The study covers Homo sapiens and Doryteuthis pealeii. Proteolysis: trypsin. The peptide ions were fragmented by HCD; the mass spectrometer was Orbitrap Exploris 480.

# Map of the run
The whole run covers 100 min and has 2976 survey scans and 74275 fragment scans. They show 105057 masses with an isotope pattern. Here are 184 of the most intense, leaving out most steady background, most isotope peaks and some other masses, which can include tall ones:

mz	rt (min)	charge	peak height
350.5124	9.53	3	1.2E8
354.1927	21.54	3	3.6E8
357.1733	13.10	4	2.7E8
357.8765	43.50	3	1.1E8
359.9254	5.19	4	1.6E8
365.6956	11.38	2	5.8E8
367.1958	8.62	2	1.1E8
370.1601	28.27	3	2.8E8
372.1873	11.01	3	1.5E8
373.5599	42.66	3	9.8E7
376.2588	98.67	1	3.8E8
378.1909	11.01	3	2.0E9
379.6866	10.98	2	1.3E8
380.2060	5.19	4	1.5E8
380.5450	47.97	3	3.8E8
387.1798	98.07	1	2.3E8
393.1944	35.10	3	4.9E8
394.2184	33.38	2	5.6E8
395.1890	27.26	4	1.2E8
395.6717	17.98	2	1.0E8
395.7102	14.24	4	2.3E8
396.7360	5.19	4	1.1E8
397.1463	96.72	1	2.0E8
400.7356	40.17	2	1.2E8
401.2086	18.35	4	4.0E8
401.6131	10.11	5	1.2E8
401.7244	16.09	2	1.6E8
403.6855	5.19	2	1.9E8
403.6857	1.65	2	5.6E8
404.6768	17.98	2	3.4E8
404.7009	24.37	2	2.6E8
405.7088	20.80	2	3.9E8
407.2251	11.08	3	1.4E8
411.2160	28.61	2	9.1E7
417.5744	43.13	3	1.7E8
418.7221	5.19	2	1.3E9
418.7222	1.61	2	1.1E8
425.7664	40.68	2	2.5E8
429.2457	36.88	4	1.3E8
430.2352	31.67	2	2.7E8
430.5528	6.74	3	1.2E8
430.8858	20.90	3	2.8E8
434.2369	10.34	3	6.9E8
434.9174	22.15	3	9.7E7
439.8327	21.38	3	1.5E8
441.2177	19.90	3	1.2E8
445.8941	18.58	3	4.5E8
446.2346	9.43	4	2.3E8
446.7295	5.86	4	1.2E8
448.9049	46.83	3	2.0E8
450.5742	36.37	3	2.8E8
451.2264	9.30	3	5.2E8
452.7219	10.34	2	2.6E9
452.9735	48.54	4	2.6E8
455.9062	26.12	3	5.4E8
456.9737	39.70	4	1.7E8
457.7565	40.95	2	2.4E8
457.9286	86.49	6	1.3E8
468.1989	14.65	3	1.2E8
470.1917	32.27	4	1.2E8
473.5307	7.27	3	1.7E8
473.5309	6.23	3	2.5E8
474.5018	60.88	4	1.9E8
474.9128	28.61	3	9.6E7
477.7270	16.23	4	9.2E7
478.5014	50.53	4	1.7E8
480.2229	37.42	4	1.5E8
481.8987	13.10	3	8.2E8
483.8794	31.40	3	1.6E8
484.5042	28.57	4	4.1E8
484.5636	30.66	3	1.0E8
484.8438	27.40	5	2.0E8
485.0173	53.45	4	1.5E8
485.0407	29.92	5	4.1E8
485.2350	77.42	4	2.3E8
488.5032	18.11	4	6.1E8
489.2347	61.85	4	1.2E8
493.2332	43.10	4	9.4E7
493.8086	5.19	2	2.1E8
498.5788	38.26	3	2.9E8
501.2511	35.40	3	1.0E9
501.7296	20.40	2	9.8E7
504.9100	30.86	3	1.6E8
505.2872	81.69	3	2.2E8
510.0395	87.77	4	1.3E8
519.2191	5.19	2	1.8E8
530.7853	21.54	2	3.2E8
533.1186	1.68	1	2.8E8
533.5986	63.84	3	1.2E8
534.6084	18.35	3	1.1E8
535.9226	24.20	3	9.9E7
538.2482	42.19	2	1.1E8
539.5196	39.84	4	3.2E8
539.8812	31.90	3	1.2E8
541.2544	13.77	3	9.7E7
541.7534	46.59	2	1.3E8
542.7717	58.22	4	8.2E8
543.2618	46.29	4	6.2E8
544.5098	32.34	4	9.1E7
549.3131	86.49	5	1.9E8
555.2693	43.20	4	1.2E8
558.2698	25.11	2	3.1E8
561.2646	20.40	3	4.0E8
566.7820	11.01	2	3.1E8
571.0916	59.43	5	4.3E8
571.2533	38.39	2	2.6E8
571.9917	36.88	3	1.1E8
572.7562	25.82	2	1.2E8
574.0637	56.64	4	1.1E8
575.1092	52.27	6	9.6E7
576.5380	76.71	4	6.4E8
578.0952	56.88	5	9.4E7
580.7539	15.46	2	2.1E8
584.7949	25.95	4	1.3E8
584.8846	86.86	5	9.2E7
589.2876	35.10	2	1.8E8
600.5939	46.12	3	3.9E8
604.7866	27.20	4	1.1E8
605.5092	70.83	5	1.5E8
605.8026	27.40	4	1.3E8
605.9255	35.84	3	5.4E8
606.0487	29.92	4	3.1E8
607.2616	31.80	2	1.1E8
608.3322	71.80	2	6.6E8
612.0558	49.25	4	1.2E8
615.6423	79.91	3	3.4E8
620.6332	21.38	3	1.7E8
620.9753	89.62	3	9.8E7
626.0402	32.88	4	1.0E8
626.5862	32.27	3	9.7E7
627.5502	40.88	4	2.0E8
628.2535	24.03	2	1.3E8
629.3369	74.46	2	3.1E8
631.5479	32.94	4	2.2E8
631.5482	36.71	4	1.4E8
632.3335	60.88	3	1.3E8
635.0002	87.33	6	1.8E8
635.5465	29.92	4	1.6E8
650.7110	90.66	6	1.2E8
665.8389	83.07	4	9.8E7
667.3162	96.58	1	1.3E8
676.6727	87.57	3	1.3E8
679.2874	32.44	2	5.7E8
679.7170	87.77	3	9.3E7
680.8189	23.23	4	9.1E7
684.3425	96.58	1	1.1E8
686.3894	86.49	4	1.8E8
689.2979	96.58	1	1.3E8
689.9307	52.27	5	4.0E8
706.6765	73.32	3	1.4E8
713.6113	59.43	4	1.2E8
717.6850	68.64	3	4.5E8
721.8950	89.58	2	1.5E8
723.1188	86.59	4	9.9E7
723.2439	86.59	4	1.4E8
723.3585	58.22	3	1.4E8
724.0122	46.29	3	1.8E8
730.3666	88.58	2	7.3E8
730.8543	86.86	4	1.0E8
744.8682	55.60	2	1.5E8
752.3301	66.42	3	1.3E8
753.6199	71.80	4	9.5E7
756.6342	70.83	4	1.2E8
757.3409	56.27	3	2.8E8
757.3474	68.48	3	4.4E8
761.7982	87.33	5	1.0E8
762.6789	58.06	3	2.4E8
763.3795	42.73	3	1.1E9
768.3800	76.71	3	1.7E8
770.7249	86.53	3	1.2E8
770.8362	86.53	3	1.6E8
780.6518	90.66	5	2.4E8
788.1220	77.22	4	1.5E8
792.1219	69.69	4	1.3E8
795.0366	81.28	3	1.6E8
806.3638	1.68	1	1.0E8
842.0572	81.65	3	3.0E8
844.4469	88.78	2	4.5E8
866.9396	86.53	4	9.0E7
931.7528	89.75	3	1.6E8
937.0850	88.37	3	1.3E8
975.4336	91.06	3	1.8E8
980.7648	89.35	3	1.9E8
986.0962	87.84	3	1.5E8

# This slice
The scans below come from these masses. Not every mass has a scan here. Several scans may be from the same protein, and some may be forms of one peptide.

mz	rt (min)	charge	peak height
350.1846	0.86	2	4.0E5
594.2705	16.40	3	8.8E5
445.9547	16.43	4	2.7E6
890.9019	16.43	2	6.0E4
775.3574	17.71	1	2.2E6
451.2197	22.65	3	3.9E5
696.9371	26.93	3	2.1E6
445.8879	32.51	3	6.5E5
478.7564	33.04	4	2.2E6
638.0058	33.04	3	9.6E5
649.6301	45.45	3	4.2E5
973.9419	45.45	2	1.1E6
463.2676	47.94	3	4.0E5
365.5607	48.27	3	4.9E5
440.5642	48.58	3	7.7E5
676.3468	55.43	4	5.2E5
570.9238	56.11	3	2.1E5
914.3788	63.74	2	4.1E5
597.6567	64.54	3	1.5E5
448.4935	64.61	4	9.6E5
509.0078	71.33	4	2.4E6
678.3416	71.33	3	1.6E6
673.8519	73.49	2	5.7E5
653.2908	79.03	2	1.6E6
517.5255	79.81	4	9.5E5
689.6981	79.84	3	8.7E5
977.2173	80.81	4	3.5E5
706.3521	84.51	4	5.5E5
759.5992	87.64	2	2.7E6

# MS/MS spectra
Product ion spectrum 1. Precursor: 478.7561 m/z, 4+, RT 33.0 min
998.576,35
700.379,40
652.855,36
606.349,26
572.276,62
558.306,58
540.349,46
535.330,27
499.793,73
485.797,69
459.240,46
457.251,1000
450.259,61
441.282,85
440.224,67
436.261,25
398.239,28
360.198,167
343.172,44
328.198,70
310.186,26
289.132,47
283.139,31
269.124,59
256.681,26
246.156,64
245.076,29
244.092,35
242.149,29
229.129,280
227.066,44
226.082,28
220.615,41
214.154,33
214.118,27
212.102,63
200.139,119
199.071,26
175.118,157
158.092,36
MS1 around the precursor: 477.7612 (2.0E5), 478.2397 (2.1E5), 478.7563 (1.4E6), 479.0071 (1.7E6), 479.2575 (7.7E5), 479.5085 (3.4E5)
Putative peptide: AKQIVC(cam)KAVVNEDPNAR
Confidence: 0.99
Source protein: Kinesin-like protein unc-104 (B6RJZ4, Doryteuthis pealeii)
Fragment annotation:
457.251 y4
229.129 y4++
360.198 y3
175.118 y1
200.139 b2
441.282 b4
499.793 b9++
328.198 b3
440.224 y4-NH3
246.156 y2
212.102 internal-PN
572.276 y5
450.259 b8++
289.132 internal-C(cam)K
459.240 internal-VC(cam)KA
540.349 b5
227.066 internal-ED-H2O
343.172 y3-NH3
220.615 y4-NH3++
700.379 b6
158.092 y1-NH3
998.576 b9
244.092 internal-NE
214.154 internal-QI-CO
283.139 internal-PNA
245.076 internal-ED
242.149 internal-QI
226.082 internal-NE-H2O
214.118 internal-VN
310.186 b3-H2O
606.349 b11++

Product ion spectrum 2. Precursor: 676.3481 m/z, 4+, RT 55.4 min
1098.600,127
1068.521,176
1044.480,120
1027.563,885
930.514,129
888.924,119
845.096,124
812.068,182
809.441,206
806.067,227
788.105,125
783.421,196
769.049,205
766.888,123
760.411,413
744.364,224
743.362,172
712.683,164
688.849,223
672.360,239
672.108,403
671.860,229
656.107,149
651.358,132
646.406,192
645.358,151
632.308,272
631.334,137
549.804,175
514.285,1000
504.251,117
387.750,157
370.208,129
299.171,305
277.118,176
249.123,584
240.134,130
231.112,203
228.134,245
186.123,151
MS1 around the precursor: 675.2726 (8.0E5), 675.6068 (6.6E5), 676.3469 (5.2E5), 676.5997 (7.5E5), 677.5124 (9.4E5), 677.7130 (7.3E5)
Putative peptide: VAVQAVTEKDDAVDYAPGIKQSGNAR
Confidence: 0.90
Source protein: Kinesin-like protein unc-104 (B6RJZ4, Doryteuthis pealeii)
Fragment annotation:
514.285 y10++
1027.563 y10
760.411 y7
299.171 internal-AVQ
632.308 y6
228.134 internal-VQ
688.849 y13++
769.049 y22+++
549.804 y11++
631.334 y12++
930.514 y9
370.208 internal-AVQA
1098.600 y11
888.924 y17++
504.251 y5

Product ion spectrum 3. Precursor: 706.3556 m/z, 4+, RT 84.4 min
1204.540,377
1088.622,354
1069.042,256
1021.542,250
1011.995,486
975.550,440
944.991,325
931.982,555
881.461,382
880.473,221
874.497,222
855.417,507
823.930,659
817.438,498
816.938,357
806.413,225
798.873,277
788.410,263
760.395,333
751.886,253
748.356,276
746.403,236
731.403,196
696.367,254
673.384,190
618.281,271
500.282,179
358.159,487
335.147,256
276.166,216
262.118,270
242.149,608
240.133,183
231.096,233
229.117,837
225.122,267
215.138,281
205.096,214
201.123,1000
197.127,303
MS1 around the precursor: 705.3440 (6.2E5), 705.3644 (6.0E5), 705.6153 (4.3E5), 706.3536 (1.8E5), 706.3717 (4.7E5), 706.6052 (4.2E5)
Putative peptide: LQQSTELC(cam)TELQEQLSKTKLEC(cam)R
Confidence: 0.90
Source protein: Dixin (Dix, A0A8E6UIC7, Doryteuthis pealeii)
Fragment annotation:
242.149 b2
931.982 y15++
817.438 y13++ 13C
1011.995 y16++
881.461 y14++
816.938 y13++
760.395 y12++
225.122 b2-NH3
788.410 y6-H2O
335.147 y2
696.367 y11++
751.886 y12-NH3++
1021.542 y8
806.413 y6

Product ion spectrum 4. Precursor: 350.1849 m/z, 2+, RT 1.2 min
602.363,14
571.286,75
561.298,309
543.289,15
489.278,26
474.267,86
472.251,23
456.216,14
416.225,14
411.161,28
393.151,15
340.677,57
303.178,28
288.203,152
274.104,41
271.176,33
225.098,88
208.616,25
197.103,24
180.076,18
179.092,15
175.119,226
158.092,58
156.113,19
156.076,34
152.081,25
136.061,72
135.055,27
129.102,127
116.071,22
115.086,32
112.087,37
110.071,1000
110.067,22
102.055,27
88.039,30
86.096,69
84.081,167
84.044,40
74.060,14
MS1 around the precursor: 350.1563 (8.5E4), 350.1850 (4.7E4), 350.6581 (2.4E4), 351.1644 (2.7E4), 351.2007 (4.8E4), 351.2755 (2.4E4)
Putative peptide: unknown

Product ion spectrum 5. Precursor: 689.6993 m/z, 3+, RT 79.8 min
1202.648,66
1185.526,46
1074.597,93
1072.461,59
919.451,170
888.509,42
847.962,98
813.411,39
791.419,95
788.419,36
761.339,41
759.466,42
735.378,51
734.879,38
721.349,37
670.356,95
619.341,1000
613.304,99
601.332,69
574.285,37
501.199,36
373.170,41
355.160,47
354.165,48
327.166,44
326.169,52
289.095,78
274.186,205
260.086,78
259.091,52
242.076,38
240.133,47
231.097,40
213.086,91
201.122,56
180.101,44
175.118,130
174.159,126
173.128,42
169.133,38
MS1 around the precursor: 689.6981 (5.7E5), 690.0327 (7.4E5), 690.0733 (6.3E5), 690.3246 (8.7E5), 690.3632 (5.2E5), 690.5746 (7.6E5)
Putative peptide: GDSLIIEHQWELEKLTR
Confidence: 0.99
Source protein: Kinesin-like protein unc-104 (B6RJZ4, Doryteuthis pealeii)
Fragment annotation:
175.118 y1
847.962 y13++
791.419 y12++
670.356 y10++
1074.597 y8
260.086 b3
1202.648 y9
735.378 y11++ 13C
355.160 b4-H2O
759.466 y6
888.509 y7
373.170 b4
734.879 y11++
242.076 b3-H2O

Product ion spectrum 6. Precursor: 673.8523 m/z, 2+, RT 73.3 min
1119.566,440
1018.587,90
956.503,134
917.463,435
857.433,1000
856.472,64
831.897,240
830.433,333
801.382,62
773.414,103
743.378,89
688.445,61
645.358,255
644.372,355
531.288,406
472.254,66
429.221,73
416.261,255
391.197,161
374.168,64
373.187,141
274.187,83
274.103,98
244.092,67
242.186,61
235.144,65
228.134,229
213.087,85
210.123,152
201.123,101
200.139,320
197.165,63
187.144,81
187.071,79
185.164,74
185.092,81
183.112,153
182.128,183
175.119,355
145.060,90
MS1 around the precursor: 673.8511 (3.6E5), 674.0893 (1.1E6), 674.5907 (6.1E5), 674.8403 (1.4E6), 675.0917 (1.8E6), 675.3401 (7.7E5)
Putative peptide: QVYVPDIEEVR
Confidence: 0.99
Source protein: Kinesin-like protein unc-104 (B6RJZ4, Doryteuthis pealeii)
Fragment annotation:
857.433 y7
1119.566 y9
175.119 y1
200.139 a2
645.358 y5
228.134 b2
391.197 b3
210.123 b2-H2O
373.187 b3-H2O
956.503 y8
213.087 internal-PD
274.187 y2
185.092 internal-PD-CO
429.221 y7++
472.254 b4-H2O
374.168 b3-NH3

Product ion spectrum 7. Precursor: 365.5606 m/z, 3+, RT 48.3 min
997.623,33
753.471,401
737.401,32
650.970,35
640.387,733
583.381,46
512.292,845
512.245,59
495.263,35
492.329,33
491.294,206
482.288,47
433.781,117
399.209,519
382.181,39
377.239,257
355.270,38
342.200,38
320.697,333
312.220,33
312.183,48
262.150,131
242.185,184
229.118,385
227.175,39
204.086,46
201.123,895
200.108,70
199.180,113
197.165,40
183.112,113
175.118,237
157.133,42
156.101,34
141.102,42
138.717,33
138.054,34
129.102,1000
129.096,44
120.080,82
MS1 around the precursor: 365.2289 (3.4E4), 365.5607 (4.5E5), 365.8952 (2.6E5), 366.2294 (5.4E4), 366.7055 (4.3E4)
Putative peptide: LDILKIHSR
Confidence: 0.99
Source protein: 26S proteasome regulatory subunit 8 (PSMC5, P62195, Homo sapiens)
Fragment annotation:
201.123 a2
512.292 y4
640.387 y5
399.209 y3
753.471 y6
229.118 b2
320.697 y5++
377.239 y6++
175.118 y1
491.294 y8++
242.185 internal-LK
262.150 y2
433.781 y7++
199.180 internal-IL-CO
200.108 y3++
312.183 y5-NH3++
482.288 y8-H2O++
583.381 b5
227.175 internal-IL
382.181 y3-NH3
342.200 b3
355.270 internal-ILK
495.263 y4-NH3
492.329 internal-LKIH

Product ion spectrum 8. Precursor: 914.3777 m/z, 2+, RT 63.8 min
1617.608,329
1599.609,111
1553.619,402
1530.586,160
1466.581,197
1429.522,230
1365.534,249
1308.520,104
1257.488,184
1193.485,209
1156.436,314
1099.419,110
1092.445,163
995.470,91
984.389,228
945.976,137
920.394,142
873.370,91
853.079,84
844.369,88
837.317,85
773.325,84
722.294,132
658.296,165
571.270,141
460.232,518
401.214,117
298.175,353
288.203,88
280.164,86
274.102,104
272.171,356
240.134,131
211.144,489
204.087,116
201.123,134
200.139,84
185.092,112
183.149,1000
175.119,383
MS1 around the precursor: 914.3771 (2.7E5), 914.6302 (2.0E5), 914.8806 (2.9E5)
Putative peptide: PLSTGDTGDFDM(ox)DGMPR
Confidence: 0.98
Source protein: Dixin (Dix, A0A8E6UIC7, Doryteuthis pealeii)
Fragment annotation:
183.149 a2
460.232 y4
211.144 b2
1553.619 y15-CH4SO
175.119 y1
272.171 y2
298.175 b3
1617.608 y15
1156.436 y10
1365.534 y13-CH4SO
1429.522 y13
984.389 y8
1193.485 y11-CH4SO
1466.581 y14-CH4SO
1257.488 y11
658.296 y6-CH4SO
1092.445 y10-CH4SO
1530.586 y14
920.394 y8-CH4SO
571.270 b6
201.123 internal-LS
722.294 y6
1599.609 y15-H2O
1099.419 y9
274.102 internal-TGD
1308.520 y12-CH4SO
844.369 b9
280.164 b3-H2O
837.317 y7
773.325 y7-CH4SO

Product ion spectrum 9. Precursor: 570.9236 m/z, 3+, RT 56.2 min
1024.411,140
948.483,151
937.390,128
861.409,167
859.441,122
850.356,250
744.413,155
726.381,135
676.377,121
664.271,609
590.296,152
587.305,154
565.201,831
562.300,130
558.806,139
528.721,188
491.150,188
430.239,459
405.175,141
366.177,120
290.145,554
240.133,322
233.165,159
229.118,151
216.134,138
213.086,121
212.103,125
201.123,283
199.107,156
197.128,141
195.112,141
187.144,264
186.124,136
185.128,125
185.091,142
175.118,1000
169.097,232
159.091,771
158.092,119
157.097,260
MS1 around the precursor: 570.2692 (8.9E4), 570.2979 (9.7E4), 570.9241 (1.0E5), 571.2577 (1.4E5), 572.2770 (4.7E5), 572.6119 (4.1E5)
Putative peptide: SKTC(cam)IPSSWVC(cam)DDR
Confidence: 0.99
Source protein: Low density lipoprotein 1 (LRP1, A0A8E6UHZ9, Doryteuthis pealeii)
Fragment annotation:
175.118 y1
565.201 y4
159.091 Imm-W
664.271 y5
290.145 y2
157.097 internal-PS-CO
850.356 y6
861.409 b8
199.107 b2-NH3
590.296 b5
185.091 internal-PS
405.175 y3
1024.411 y8
216.134 b2
562.300 a5
937.390 y7
158.092 y1-NH3

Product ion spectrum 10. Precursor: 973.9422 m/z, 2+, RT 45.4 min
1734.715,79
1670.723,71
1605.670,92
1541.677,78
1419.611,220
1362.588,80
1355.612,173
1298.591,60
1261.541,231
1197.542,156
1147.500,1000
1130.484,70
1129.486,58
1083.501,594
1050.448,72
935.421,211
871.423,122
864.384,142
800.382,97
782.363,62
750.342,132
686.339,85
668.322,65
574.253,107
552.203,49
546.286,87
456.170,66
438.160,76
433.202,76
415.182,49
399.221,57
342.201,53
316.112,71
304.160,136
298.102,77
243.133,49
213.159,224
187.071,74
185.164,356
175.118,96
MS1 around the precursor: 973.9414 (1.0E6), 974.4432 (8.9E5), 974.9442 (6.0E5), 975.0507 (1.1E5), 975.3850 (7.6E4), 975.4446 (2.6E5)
Putative peptide: VIEGEGTNPDANGM(ox)LEER
Confidence: 0.99
Source protein: Kinesin-like protein unc-104 (B6RJZ4, Doryteuthis pealeii)
Fragment annotation:
1147.500 y10
1083.501 y10-CH4SO
185.164 a2
1261.541 y11
213.159 b2
1419.611 y13
935.421 y8
1355.612 y13-CH4SO
1197.542 b12
864.384 y7
304.160 y2
750.342 y6
871.423 y8-CH4SO
574.253 y10++
800.382 b8
175.118 y1
1605.670 y15
546.286 y4
686.339 y6-CH4SO
1362.588 y12
1734.715 y16
1541.677 y15-CH4SO
298.102 internal-EGE-H2O
433.202 y3
187.071 internal-EG
1050.448 y9
1670.723 y16-CH4SO
316.112 internal-EGE
1130.484 y10-H2O 13C
668.322 b7-H2O
782.363 b8-H2O
1298.591 y12-CH4SO
1129.486 y10-H2O
399.221 b4
342.201 b3
243.133 internal-IE

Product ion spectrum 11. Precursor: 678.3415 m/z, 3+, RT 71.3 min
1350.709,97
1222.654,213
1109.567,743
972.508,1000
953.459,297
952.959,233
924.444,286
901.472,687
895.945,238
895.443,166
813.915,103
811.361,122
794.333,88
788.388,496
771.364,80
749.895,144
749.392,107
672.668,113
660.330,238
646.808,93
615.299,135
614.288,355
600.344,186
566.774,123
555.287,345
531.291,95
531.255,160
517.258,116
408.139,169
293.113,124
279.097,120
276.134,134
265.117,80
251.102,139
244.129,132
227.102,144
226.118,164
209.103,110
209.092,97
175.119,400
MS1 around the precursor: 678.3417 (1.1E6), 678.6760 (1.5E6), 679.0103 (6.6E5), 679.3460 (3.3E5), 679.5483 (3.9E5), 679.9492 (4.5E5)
Putative peptide: KDYEFQIHALQEQVER
Confidence: 0.99
Source protein: Kinesin-like protein unc-104 (B6RJZ4, Doryteuthis pealeii)
Fragment annotation:
972.508 y8
1109.567 y9
901.472 y7
788.388 y6
175.119 y1
555.287 y9++
953.459 y15++ 13C
924.444 b7
895.945 y14++ 13C
660.330 y5
952.959 y15++
1222.654 y10
408.139 internal-DYE
895.443 y14++
226.118 b2-H2O
531.255 b8++
227.102 b2-NH3
749.895 y12++ 13C
251.102 internal-DY-CO
276.134 internal-FQ
244.129 b2
293.113 internal-YE
566.774 b9++
811.361 b6
279.097 internal-DY
672.668 parent-NH3+++
209.103 internal-HA
749.392 y12++
813.915 y13++
1350.709 y11
531.291 y4
794.333 b6-NH3
771.364 y6-NH3
265.117 internal-YE-CO

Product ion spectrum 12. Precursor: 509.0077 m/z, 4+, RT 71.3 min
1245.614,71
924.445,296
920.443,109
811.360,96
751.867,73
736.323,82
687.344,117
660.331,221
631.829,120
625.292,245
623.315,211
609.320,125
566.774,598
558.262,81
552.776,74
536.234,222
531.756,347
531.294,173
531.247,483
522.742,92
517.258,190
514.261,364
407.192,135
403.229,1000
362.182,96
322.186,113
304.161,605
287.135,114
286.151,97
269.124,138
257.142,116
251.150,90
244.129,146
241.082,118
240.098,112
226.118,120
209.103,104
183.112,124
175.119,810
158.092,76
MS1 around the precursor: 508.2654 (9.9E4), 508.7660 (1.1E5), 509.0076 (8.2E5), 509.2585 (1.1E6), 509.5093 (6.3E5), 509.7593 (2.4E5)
The same neutral mass as scan 11, at another charge and at about the same time. Recurring here: that scan's b2, b6, b7, b9++, y1 and y5.
Putative peptide: KDYEFQIHALQEQVER
Confidence: 0.99
Source protein: Kinesin-like protein unc-104 (B6RJZ4, Doryteuthis pealeii)
Fragment annotation:
403.229 y3
175.119 y1
304.161 y2
566.774 b9++
514.261 y4-NH3
924.445 b7
536.234 b4
660.331 y5
623.315 b10++
244.129 b2
407.192 b3
226.118 b2-H2O
687.344 b11++
257.142 y4-H2O++
287.135 y2-NH3
322.186 internal-IHA
209.103 internal-HA
286.151 y2-H2O
811.360 b6
522.742 b8-NH3++
251.150 internal-IH
558.262 b9-NH3++
158.092 y1-NH3
751.867 b12++
1245.614 b10

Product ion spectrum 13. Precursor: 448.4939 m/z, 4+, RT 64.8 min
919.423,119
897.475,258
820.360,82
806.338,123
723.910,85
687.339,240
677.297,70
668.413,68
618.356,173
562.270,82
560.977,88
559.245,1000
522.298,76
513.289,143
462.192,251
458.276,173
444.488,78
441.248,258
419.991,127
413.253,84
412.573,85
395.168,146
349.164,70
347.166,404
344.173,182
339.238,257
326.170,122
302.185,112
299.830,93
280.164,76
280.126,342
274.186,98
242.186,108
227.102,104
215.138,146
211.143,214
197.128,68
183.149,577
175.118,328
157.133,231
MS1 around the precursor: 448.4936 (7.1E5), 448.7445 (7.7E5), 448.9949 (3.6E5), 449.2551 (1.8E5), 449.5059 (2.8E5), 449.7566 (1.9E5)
Putative peptide: KFS(ph)LPLKPIKPDGDR
Confidence: 0.99
Source protein: Kinesin-like protein unc-104 (B6RJZ4, Doryteuthis pealeii)
Fragment annotation:
559.245 y5
183.149 internal-LP-CO
347.166 y3
280.126 y5++
175.118 y1
897.475 y8
339.238 internal-PLK
462.192 y4
687.339 y6
211.143 internal-LP
344.173 y6++
458.276 b4-H3PO4
618.356 y11++
513.289 y9++
242.186 internal-LK
299.830 y8+++
412.573 y11+++
668.413 b6-H3PO4

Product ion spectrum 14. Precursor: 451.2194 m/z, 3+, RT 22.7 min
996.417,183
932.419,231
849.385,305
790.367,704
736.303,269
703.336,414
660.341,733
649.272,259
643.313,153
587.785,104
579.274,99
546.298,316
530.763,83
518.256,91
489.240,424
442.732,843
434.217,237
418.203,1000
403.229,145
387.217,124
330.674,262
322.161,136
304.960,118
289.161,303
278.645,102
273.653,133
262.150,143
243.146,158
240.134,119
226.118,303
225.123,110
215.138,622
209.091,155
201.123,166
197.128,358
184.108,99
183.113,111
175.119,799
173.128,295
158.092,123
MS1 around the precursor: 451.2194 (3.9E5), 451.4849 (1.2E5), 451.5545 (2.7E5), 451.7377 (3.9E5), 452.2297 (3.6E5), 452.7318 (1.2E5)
Putative peptide: INKM(ox)LSC(cam)AGADR
Confidence: 0.99
Source protein: Ribosomal protein uL16-like (RPL10L, Q96L21, Homo sapiens) (or a close relative)
Fragment annotation:
418.203 y4
175.119 y1
489.240 y5
849.385 y8
736.303 y7
649.272 y6
932.419 y9-CH4SO
996.417 y9
158.092 y1-NH3

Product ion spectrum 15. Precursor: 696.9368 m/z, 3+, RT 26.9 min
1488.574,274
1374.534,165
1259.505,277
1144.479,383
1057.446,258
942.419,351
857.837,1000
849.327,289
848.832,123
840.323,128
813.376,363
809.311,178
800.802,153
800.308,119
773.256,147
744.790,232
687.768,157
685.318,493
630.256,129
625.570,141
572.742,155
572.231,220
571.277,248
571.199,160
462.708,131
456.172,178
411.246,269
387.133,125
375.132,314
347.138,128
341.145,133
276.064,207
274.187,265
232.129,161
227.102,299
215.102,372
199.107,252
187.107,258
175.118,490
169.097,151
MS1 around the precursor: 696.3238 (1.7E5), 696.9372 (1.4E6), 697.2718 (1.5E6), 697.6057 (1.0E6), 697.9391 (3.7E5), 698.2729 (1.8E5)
Putative peptide: VDC(cam)PENDDSDEQNC(cam)HVR
Confidence: 0.99
Source protein: Low density lipoprotein 1 (LRP1, A0A8E6UHZ9, Doryteuthis pealeii)
Fragment annotation:
857.837 y14++
685.318 y5
175.118 y1
1144.479 y9
215.102 b2
813.376 y6
942.419 y7
375.132 b3
227.102 internal-PE
849.327 y14-NH3++
1259.505 y10
1488.574 y12
411.246 y3
274.187 y2
187.107 a2
1057.446 y8
199.107 internal-PE-CO
571.277 y4
744.790 y12++
572.231 y14+++
276.064 internal-DC(cam)
456.172 internal-PEND
809.311 y13++
1374.534 y11
571.199 internal-PENDD
687.768 y11++
572.742 y9++
800.802 y13-NH3++
625.570 y15+++
341.145 internal-PEN
462.708 y7-H2O++
630.256 y10++
347.138 a3
387.133 internal-C(cam)PE
848.832 y14-H2O++
800.308 y13-H2O++

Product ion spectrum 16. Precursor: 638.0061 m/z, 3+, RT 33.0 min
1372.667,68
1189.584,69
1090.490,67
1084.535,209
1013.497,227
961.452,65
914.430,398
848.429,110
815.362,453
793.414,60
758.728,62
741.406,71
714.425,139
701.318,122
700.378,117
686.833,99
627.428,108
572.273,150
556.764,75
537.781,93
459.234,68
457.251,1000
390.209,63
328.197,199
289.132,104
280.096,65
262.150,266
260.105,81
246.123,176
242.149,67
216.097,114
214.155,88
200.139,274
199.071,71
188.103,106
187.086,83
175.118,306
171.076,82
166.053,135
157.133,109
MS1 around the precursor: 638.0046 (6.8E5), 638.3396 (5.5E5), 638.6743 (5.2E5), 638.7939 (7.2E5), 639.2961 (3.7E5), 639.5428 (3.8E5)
Same neutral mass as scan 1, at another charge and at about the same time. Shared peaks include that scan's b2, b3, b6, y1, y4 and y5.
Putative peptide: AKQIVC(cam)KAVVNEDPNAR
Confidence: 0.99
Source protein: Kinesin-like protein unc-104 (B6RJZ4, Doryteuthis pealeii)
Fragment annotation:
457.251 y4
815.362 y7
914.430 y8
175.118 y1
200.139 b2
1013.497 y9
1084.535 y10
328.197 b3
572.273 y5
701.318 y6
700.378 b6
848.429 y15-NH3++
289.132 internal-C(cam)K
686.833 y12++
214.155 internal-QI-CO
260.105 internal-VC(cam)
459.234 internal-VC(cam)KA
1372.667 y12
242.149 internal-QI

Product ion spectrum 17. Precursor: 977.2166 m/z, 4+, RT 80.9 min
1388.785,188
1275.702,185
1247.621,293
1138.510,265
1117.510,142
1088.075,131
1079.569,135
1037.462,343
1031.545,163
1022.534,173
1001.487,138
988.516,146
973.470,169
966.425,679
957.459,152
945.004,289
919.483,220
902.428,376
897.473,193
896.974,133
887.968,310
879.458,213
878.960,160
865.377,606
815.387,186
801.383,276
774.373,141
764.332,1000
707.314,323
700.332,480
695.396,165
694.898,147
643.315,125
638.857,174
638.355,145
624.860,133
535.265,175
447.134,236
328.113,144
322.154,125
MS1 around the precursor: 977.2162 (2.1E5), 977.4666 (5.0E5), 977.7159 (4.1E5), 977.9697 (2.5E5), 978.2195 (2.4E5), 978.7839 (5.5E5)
Putative peptide: LPLSSQNKPNPVLSESTLSSISDEDETATTGGDNVM(ox)R
Confidence: 0.90
Source protein: Kinesin-like protein unc-104 (B6RJZ4, Doryteuthis pealeii)
Fragment annotation:
764.332 y7
966.425 y9
865.377 y8
700.332 y7-CH4SO
902.428 y9-CH4SO
1037.462 y10
707.314 y6
887.968 b17-H2O++
945.004 b18-NH3++
801.383 y8-CH4SO
1138.510 y11
447.134 internal-SDED
897.473 b17++ 13C
1388.785 b13
1275.702 b12
535.265 y4
638.857 b12++ 13C
973.470 y10-CH4SO
695.396 b13++ 13C
1031.545 b20-H2O++
694.898 b13++
988.516 b19-NH3++
638.355 b12++
1079.569 b10
896.974 b17++
1088.075 b21-H2O++
643.315 y6-CH4SO
322.154 y2

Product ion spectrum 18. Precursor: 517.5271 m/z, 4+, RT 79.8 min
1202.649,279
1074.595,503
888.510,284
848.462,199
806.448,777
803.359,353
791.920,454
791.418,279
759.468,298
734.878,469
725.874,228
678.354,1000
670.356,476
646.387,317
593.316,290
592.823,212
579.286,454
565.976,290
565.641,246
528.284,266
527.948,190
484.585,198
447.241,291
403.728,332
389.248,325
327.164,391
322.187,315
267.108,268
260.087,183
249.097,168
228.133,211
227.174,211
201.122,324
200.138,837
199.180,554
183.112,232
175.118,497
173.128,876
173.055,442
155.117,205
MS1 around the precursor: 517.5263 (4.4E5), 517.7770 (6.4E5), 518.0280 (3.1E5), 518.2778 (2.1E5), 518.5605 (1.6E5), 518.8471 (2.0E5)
Same neutral mass as scan 5, at another charge and at about the same time. Recurring here: that scan's y1, y6, y7, y8, y9, y10++, y11++ and y12++.
Putative peptide: GDSLIIEHQWELEKLTR
Confidence: 0.99
Source protein: Kinesin-like protein unc-104 (B6RJZ4, Doryteuthis pealeii)
Fragment annotation:
1074.595 y8
175.118 y1
670.356 y10++
734.878 y11++
791.920 y12++ 13C
173.055 b2
389.248 y3
646.387 y5
759.468 y6
447.241 y10+++
565.976 y13+++ 13C
593.316 y9-NH3++
888.510 y7
791.418 y12++
1202.649 y9
528.284 y12+++ 13C
565.641 y13+++
725.874 y11-H2O++
592.823 y9-H2O++
527.948 y12+++
260.087 b3

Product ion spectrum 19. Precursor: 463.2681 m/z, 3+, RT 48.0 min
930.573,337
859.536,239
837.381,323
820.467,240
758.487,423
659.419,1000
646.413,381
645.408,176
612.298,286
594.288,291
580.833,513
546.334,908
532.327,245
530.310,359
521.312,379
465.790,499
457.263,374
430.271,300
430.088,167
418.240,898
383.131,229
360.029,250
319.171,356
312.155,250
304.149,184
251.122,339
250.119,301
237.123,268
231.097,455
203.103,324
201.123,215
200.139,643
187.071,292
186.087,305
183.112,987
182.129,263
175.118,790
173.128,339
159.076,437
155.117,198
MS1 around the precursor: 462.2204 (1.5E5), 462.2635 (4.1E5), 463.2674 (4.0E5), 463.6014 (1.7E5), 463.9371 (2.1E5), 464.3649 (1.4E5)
Putative peptide: QVTEATVLKVGSR
Confidence: 0.99
Source protein: Kinesin-like protein unc-104 (B6RJZ4, Doryteuthis pealeii)
Fragment annotation:
659.419 y6
183.112 internal-VT-H2O
546.334 y5
418.240 y4
175.118 y1
200.139 a2
580.833 y11++
465.790 y9++
231.097 internal-TE
758.487 y7
521.312 y10-H2O++
457.263 parent-H2O+++
530.310 y10++
319.171 y3
173.128 internal-VT-CO
930.573 y9
203.103 internal-TE-CO
430.271 y8++
612.298 b6-H2O
312.155 b3-NH3
859.536 y8
201.123 internal-VT

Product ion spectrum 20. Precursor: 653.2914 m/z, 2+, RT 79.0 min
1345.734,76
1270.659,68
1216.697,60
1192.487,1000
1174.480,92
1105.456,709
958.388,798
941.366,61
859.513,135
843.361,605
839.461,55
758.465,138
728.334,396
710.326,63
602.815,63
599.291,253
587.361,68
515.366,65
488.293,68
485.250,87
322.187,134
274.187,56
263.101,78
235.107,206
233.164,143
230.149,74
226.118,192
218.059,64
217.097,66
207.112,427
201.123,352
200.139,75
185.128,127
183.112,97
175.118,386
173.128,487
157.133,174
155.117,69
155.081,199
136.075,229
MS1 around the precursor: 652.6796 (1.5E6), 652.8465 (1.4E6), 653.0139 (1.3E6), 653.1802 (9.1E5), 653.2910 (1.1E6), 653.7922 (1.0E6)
Putative peptide: ISFDDENYFR
Confidence: 0.99
Source protein: Kinesin-like protein unc-104 (B6RJZ4, Doryteuthis pealeii)
Fragment annotation:
1192.487 y9
958.388 y7
1105.456 y8
843.361 y6
173.128 a2
207.112 internal-SF-CO
728.334 y5
175.118 y1
201.123 b2
599.291 y4
136.075 Imm-Y
235.107 internal-SF
322.187 y2
183.112 b2-H2O
1174.480 y9-H2O
485.250 y3
263.101 internal-FD
217.097 internal-SF-H2O
710.326 y5-H2O
941.366 y7-NH3

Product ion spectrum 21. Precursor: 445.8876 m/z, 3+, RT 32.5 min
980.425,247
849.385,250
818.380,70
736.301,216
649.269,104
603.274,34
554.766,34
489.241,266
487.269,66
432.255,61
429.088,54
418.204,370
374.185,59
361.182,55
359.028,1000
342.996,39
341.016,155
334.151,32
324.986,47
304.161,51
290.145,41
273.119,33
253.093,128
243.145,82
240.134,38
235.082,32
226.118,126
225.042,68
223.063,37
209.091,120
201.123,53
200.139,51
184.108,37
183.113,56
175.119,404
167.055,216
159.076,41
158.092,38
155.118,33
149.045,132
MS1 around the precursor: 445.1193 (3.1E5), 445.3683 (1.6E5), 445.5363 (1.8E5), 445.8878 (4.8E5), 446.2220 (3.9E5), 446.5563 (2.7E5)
Relative to scan 14, this peptide measures about 16.00 Da lighter. Shared peaks include scan 14's y1, y4, y5, y6, y7 and y8. Shifted by that mass: that scan's y9 to 980.425.
Putative peptide: INKMLSC(cam)AGADR
Confidence: 0.99
Source protein: Ribosomal protein uL16-like (RPL10L, Q96L21, Homo sapiens) (or a close relative)
Fragment annotation:
175.119 y1
418.204 y4
489.241 y5
849.385 y8
980.425 y9
736.301 y7
649.269 y6
243.145 internal-NK
487.269 b4
374.185 internal-NKM
183.113 internal-LS-H2O
361.182 y3
201.123 internal-LS
200.139 a2
290.145 y2
158.092 y1-NH3
603.274 y11-NH3++
554.766 y10++
273.119 y2-NH3

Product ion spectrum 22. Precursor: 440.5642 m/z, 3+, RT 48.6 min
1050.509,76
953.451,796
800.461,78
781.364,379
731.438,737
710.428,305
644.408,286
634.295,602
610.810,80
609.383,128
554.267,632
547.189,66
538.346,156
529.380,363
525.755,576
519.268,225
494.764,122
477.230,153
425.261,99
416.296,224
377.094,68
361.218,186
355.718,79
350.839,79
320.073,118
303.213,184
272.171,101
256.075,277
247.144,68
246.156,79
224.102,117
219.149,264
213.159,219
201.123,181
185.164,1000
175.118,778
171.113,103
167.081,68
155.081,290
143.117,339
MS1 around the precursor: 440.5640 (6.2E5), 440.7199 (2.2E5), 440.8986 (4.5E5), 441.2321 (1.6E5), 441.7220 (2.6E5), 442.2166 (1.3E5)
Putative peptide: VLGPC(cys)SDILKR
Confidence: 0.90
Source protein: cAMP-dependent protein kinase type I-alpha regulatory subunit (PRKAR1A, P10644, Homo sapiens)
Fragment annotation:
185.164 a2
953.451 y7
175.118 y1
731.438 y6
554.267 y9++
525.755 y8++
529.380 y4
143.117 internal-LG-CO
155.081 internal-GP
644.408 y5
416.296 y3
213.159 b2
303.213 y2
477.230 y7++
320.073 internal-PC(cys)
171.113 internal-LG
610.810 y10++
350.839 y8+++
1050.509 y8
377.094 internal-GPC(cys)

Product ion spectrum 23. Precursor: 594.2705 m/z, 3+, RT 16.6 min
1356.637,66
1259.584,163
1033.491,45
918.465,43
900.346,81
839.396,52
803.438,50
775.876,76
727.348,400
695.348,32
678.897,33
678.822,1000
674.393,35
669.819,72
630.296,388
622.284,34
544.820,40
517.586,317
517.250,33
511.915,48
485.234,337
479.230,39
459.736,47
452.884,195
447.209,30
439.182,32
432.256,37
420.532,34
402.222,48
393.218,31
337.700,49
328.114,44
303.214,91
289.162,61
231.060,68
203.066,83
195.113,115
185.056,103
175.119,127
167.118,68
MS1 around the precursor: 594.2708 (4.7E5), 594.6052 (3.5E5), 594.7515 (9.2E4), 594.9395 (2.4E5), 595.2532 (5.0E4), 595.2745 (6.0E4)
Putative peptide: DDPPPPEDDENKEKR
Confidence: 0.99
Source protein: S-phase kinase-associated protein 1 (SKP1, P63208, Homo sapiens)
Fragment annotation:
678.822 y11++
727.348 y12++
630.296 y10++
485.234 y12+++
517.586 y13+++
1259.584 y10
175.119 y1
195.113 internal-PP
303.214 y2
203.066 a2
775.876 y13++
669.819 y11-H2O++
167.118 internal-PP-CO
231.060 b2
1356.637 y11
803.438 y6
337.700 y5++
402.222 y6++
459.736 y7++
1033.491 y8
328.114 b3
918.465 y7
432.256 y3
674.393 y5
517.250 y8++
439.182 internal-PPED
393.218 y6-H2O++

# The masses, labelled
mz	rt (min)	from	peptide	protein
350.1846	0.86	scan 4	unlabelled	-
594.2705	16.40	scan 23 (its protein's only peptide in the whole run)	DDPPPPEDDENKEKR	SKP1 (rests on one peptide)
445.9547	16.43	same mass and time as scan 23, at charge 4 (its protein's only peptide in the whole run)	DDPPPPEDDENKEKR	SKP1 (rests on one peptide)
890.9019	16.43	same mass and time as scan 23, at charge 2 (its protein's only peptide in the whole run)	DDPPPPEDDENKEKR	SKP1 (rests on one peptide)
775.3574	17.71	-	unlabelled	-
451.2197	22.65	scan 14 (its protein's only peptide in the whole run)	INKM(ox)LSC(cam)AGADR	RPL10L (or a close relative) (rests on one peptide)
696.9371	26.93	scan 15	VDC(cam)PENDDSDEQNC(cam)HVR	LRP1
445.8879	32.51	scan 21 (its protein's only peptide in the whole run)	INKMLSC(cam)AGADR	RPL10L (or a close relative) (rests on one peptide)
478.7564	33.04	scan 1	AKQIVC(cam)KAVVNEDPNAR	Kinesin-like protein unc-104 (B6RJZ4)
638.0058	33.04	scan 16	AKQIVC(cam)KAVVNEDPNAR	Kinesin-like protein unc-104 (B6RJZ4)
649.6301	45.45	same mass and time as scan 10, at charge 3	VIEGEGTNPDANGM(ox)LEER	Kinesin-like protein unc-104 (B6RJZ4)
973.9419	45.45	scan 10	VIEGEGTNPDANGM(ox)LEER	Kinesin-like protein unc-104 (B6RJZ4)
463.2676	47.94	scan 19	QVTEATVLKVGSR	Kinesin-like protein unc-104 (B6RJZ4)
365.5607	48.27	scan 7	LDILKIHSR	PSMC5
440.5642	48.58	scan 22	VLGPC(cys)SDILKR	PRKAR1A
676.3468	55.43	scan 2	VAVQAVTEKDDAVDYAPGIKQSGNAR	Kinesin-like protein unc-104 (B6RJZ4)
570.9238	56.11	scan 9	SKTC(cam)IPSSWVC(cam)DDR	LRP1
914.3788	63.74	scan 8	PLSTGDTGDFDM(ox)DGMPR	Dix
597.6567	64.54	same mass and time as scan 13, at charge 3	KFS(ph)LPLKPIKPDGDR	Kinesin-like protein unc-104 (B6RJZ4)
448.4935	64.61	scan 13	KFS(ph)LPLKPIKPDGDR	Kinesin-like protein unc-104 (B6RJZ4)
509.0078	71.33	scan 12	KDYEFQIHALQEQVER	Kinesin-like protein unc-104 (B6RJZ4)
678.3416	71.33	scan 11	KDYEFQIHALQEQVER	Kinesin-like protein unc-104 (B6RJZ4)
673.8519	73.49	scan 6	QVYVPDIEEVR	Kinesin-like protein unc-104 (B6RJZ4)
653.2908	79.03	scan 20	ISFDDENYFR	Kinesin-like protein unc-104 (B6RJZ4)
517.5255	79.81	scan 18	GDSLIIEHQWELEKLTR	Kinesin-like protein unc-104 (B6RJZ4)
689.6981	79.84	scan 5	GDSLIIEHQWELEKLTR	Kinesin-like protein unc-104 (B6RJZ4)
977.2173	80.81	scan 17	LPLSSQNKPNPVLSESTLSSISDEDETATTGGDNVM(ox)R	Kinesin-like protein unc-104 (B6RJZ4)
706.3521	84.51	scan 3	LQQSTELC(cam)TELQEQLSKTKLEC(cam)R	Dix
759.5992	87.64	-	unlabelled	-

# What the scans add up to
- Scans 1, 2, 5, 6, 10, 11, 12, 13, 16, 17, 18, 19 and 20: 10 peptides of Kinesin-like protein unc-104 (B6RJZ4, Doryteuthis pealeii). These scans cover residues 354-370, 553-565, 655-670, 878-913, 941-958, 1381-1397, 1501-1537 and 1610-1635 of its 1753 residues.
- Scans 3 and 8: 2 peptides of Dixin (Dix, A0A8E6UIC7, Doryteuthis pealeii). These scans cover residues 221-237 and 331-353 of its 642 residues.
- Scans 9 and 15: 2 peptides of Low density lipoprotein 1 (LRP1, A0A8E6UHZ9, Doryteuthis pealeii). These scans cover residues 514-544 of its 1683 residues.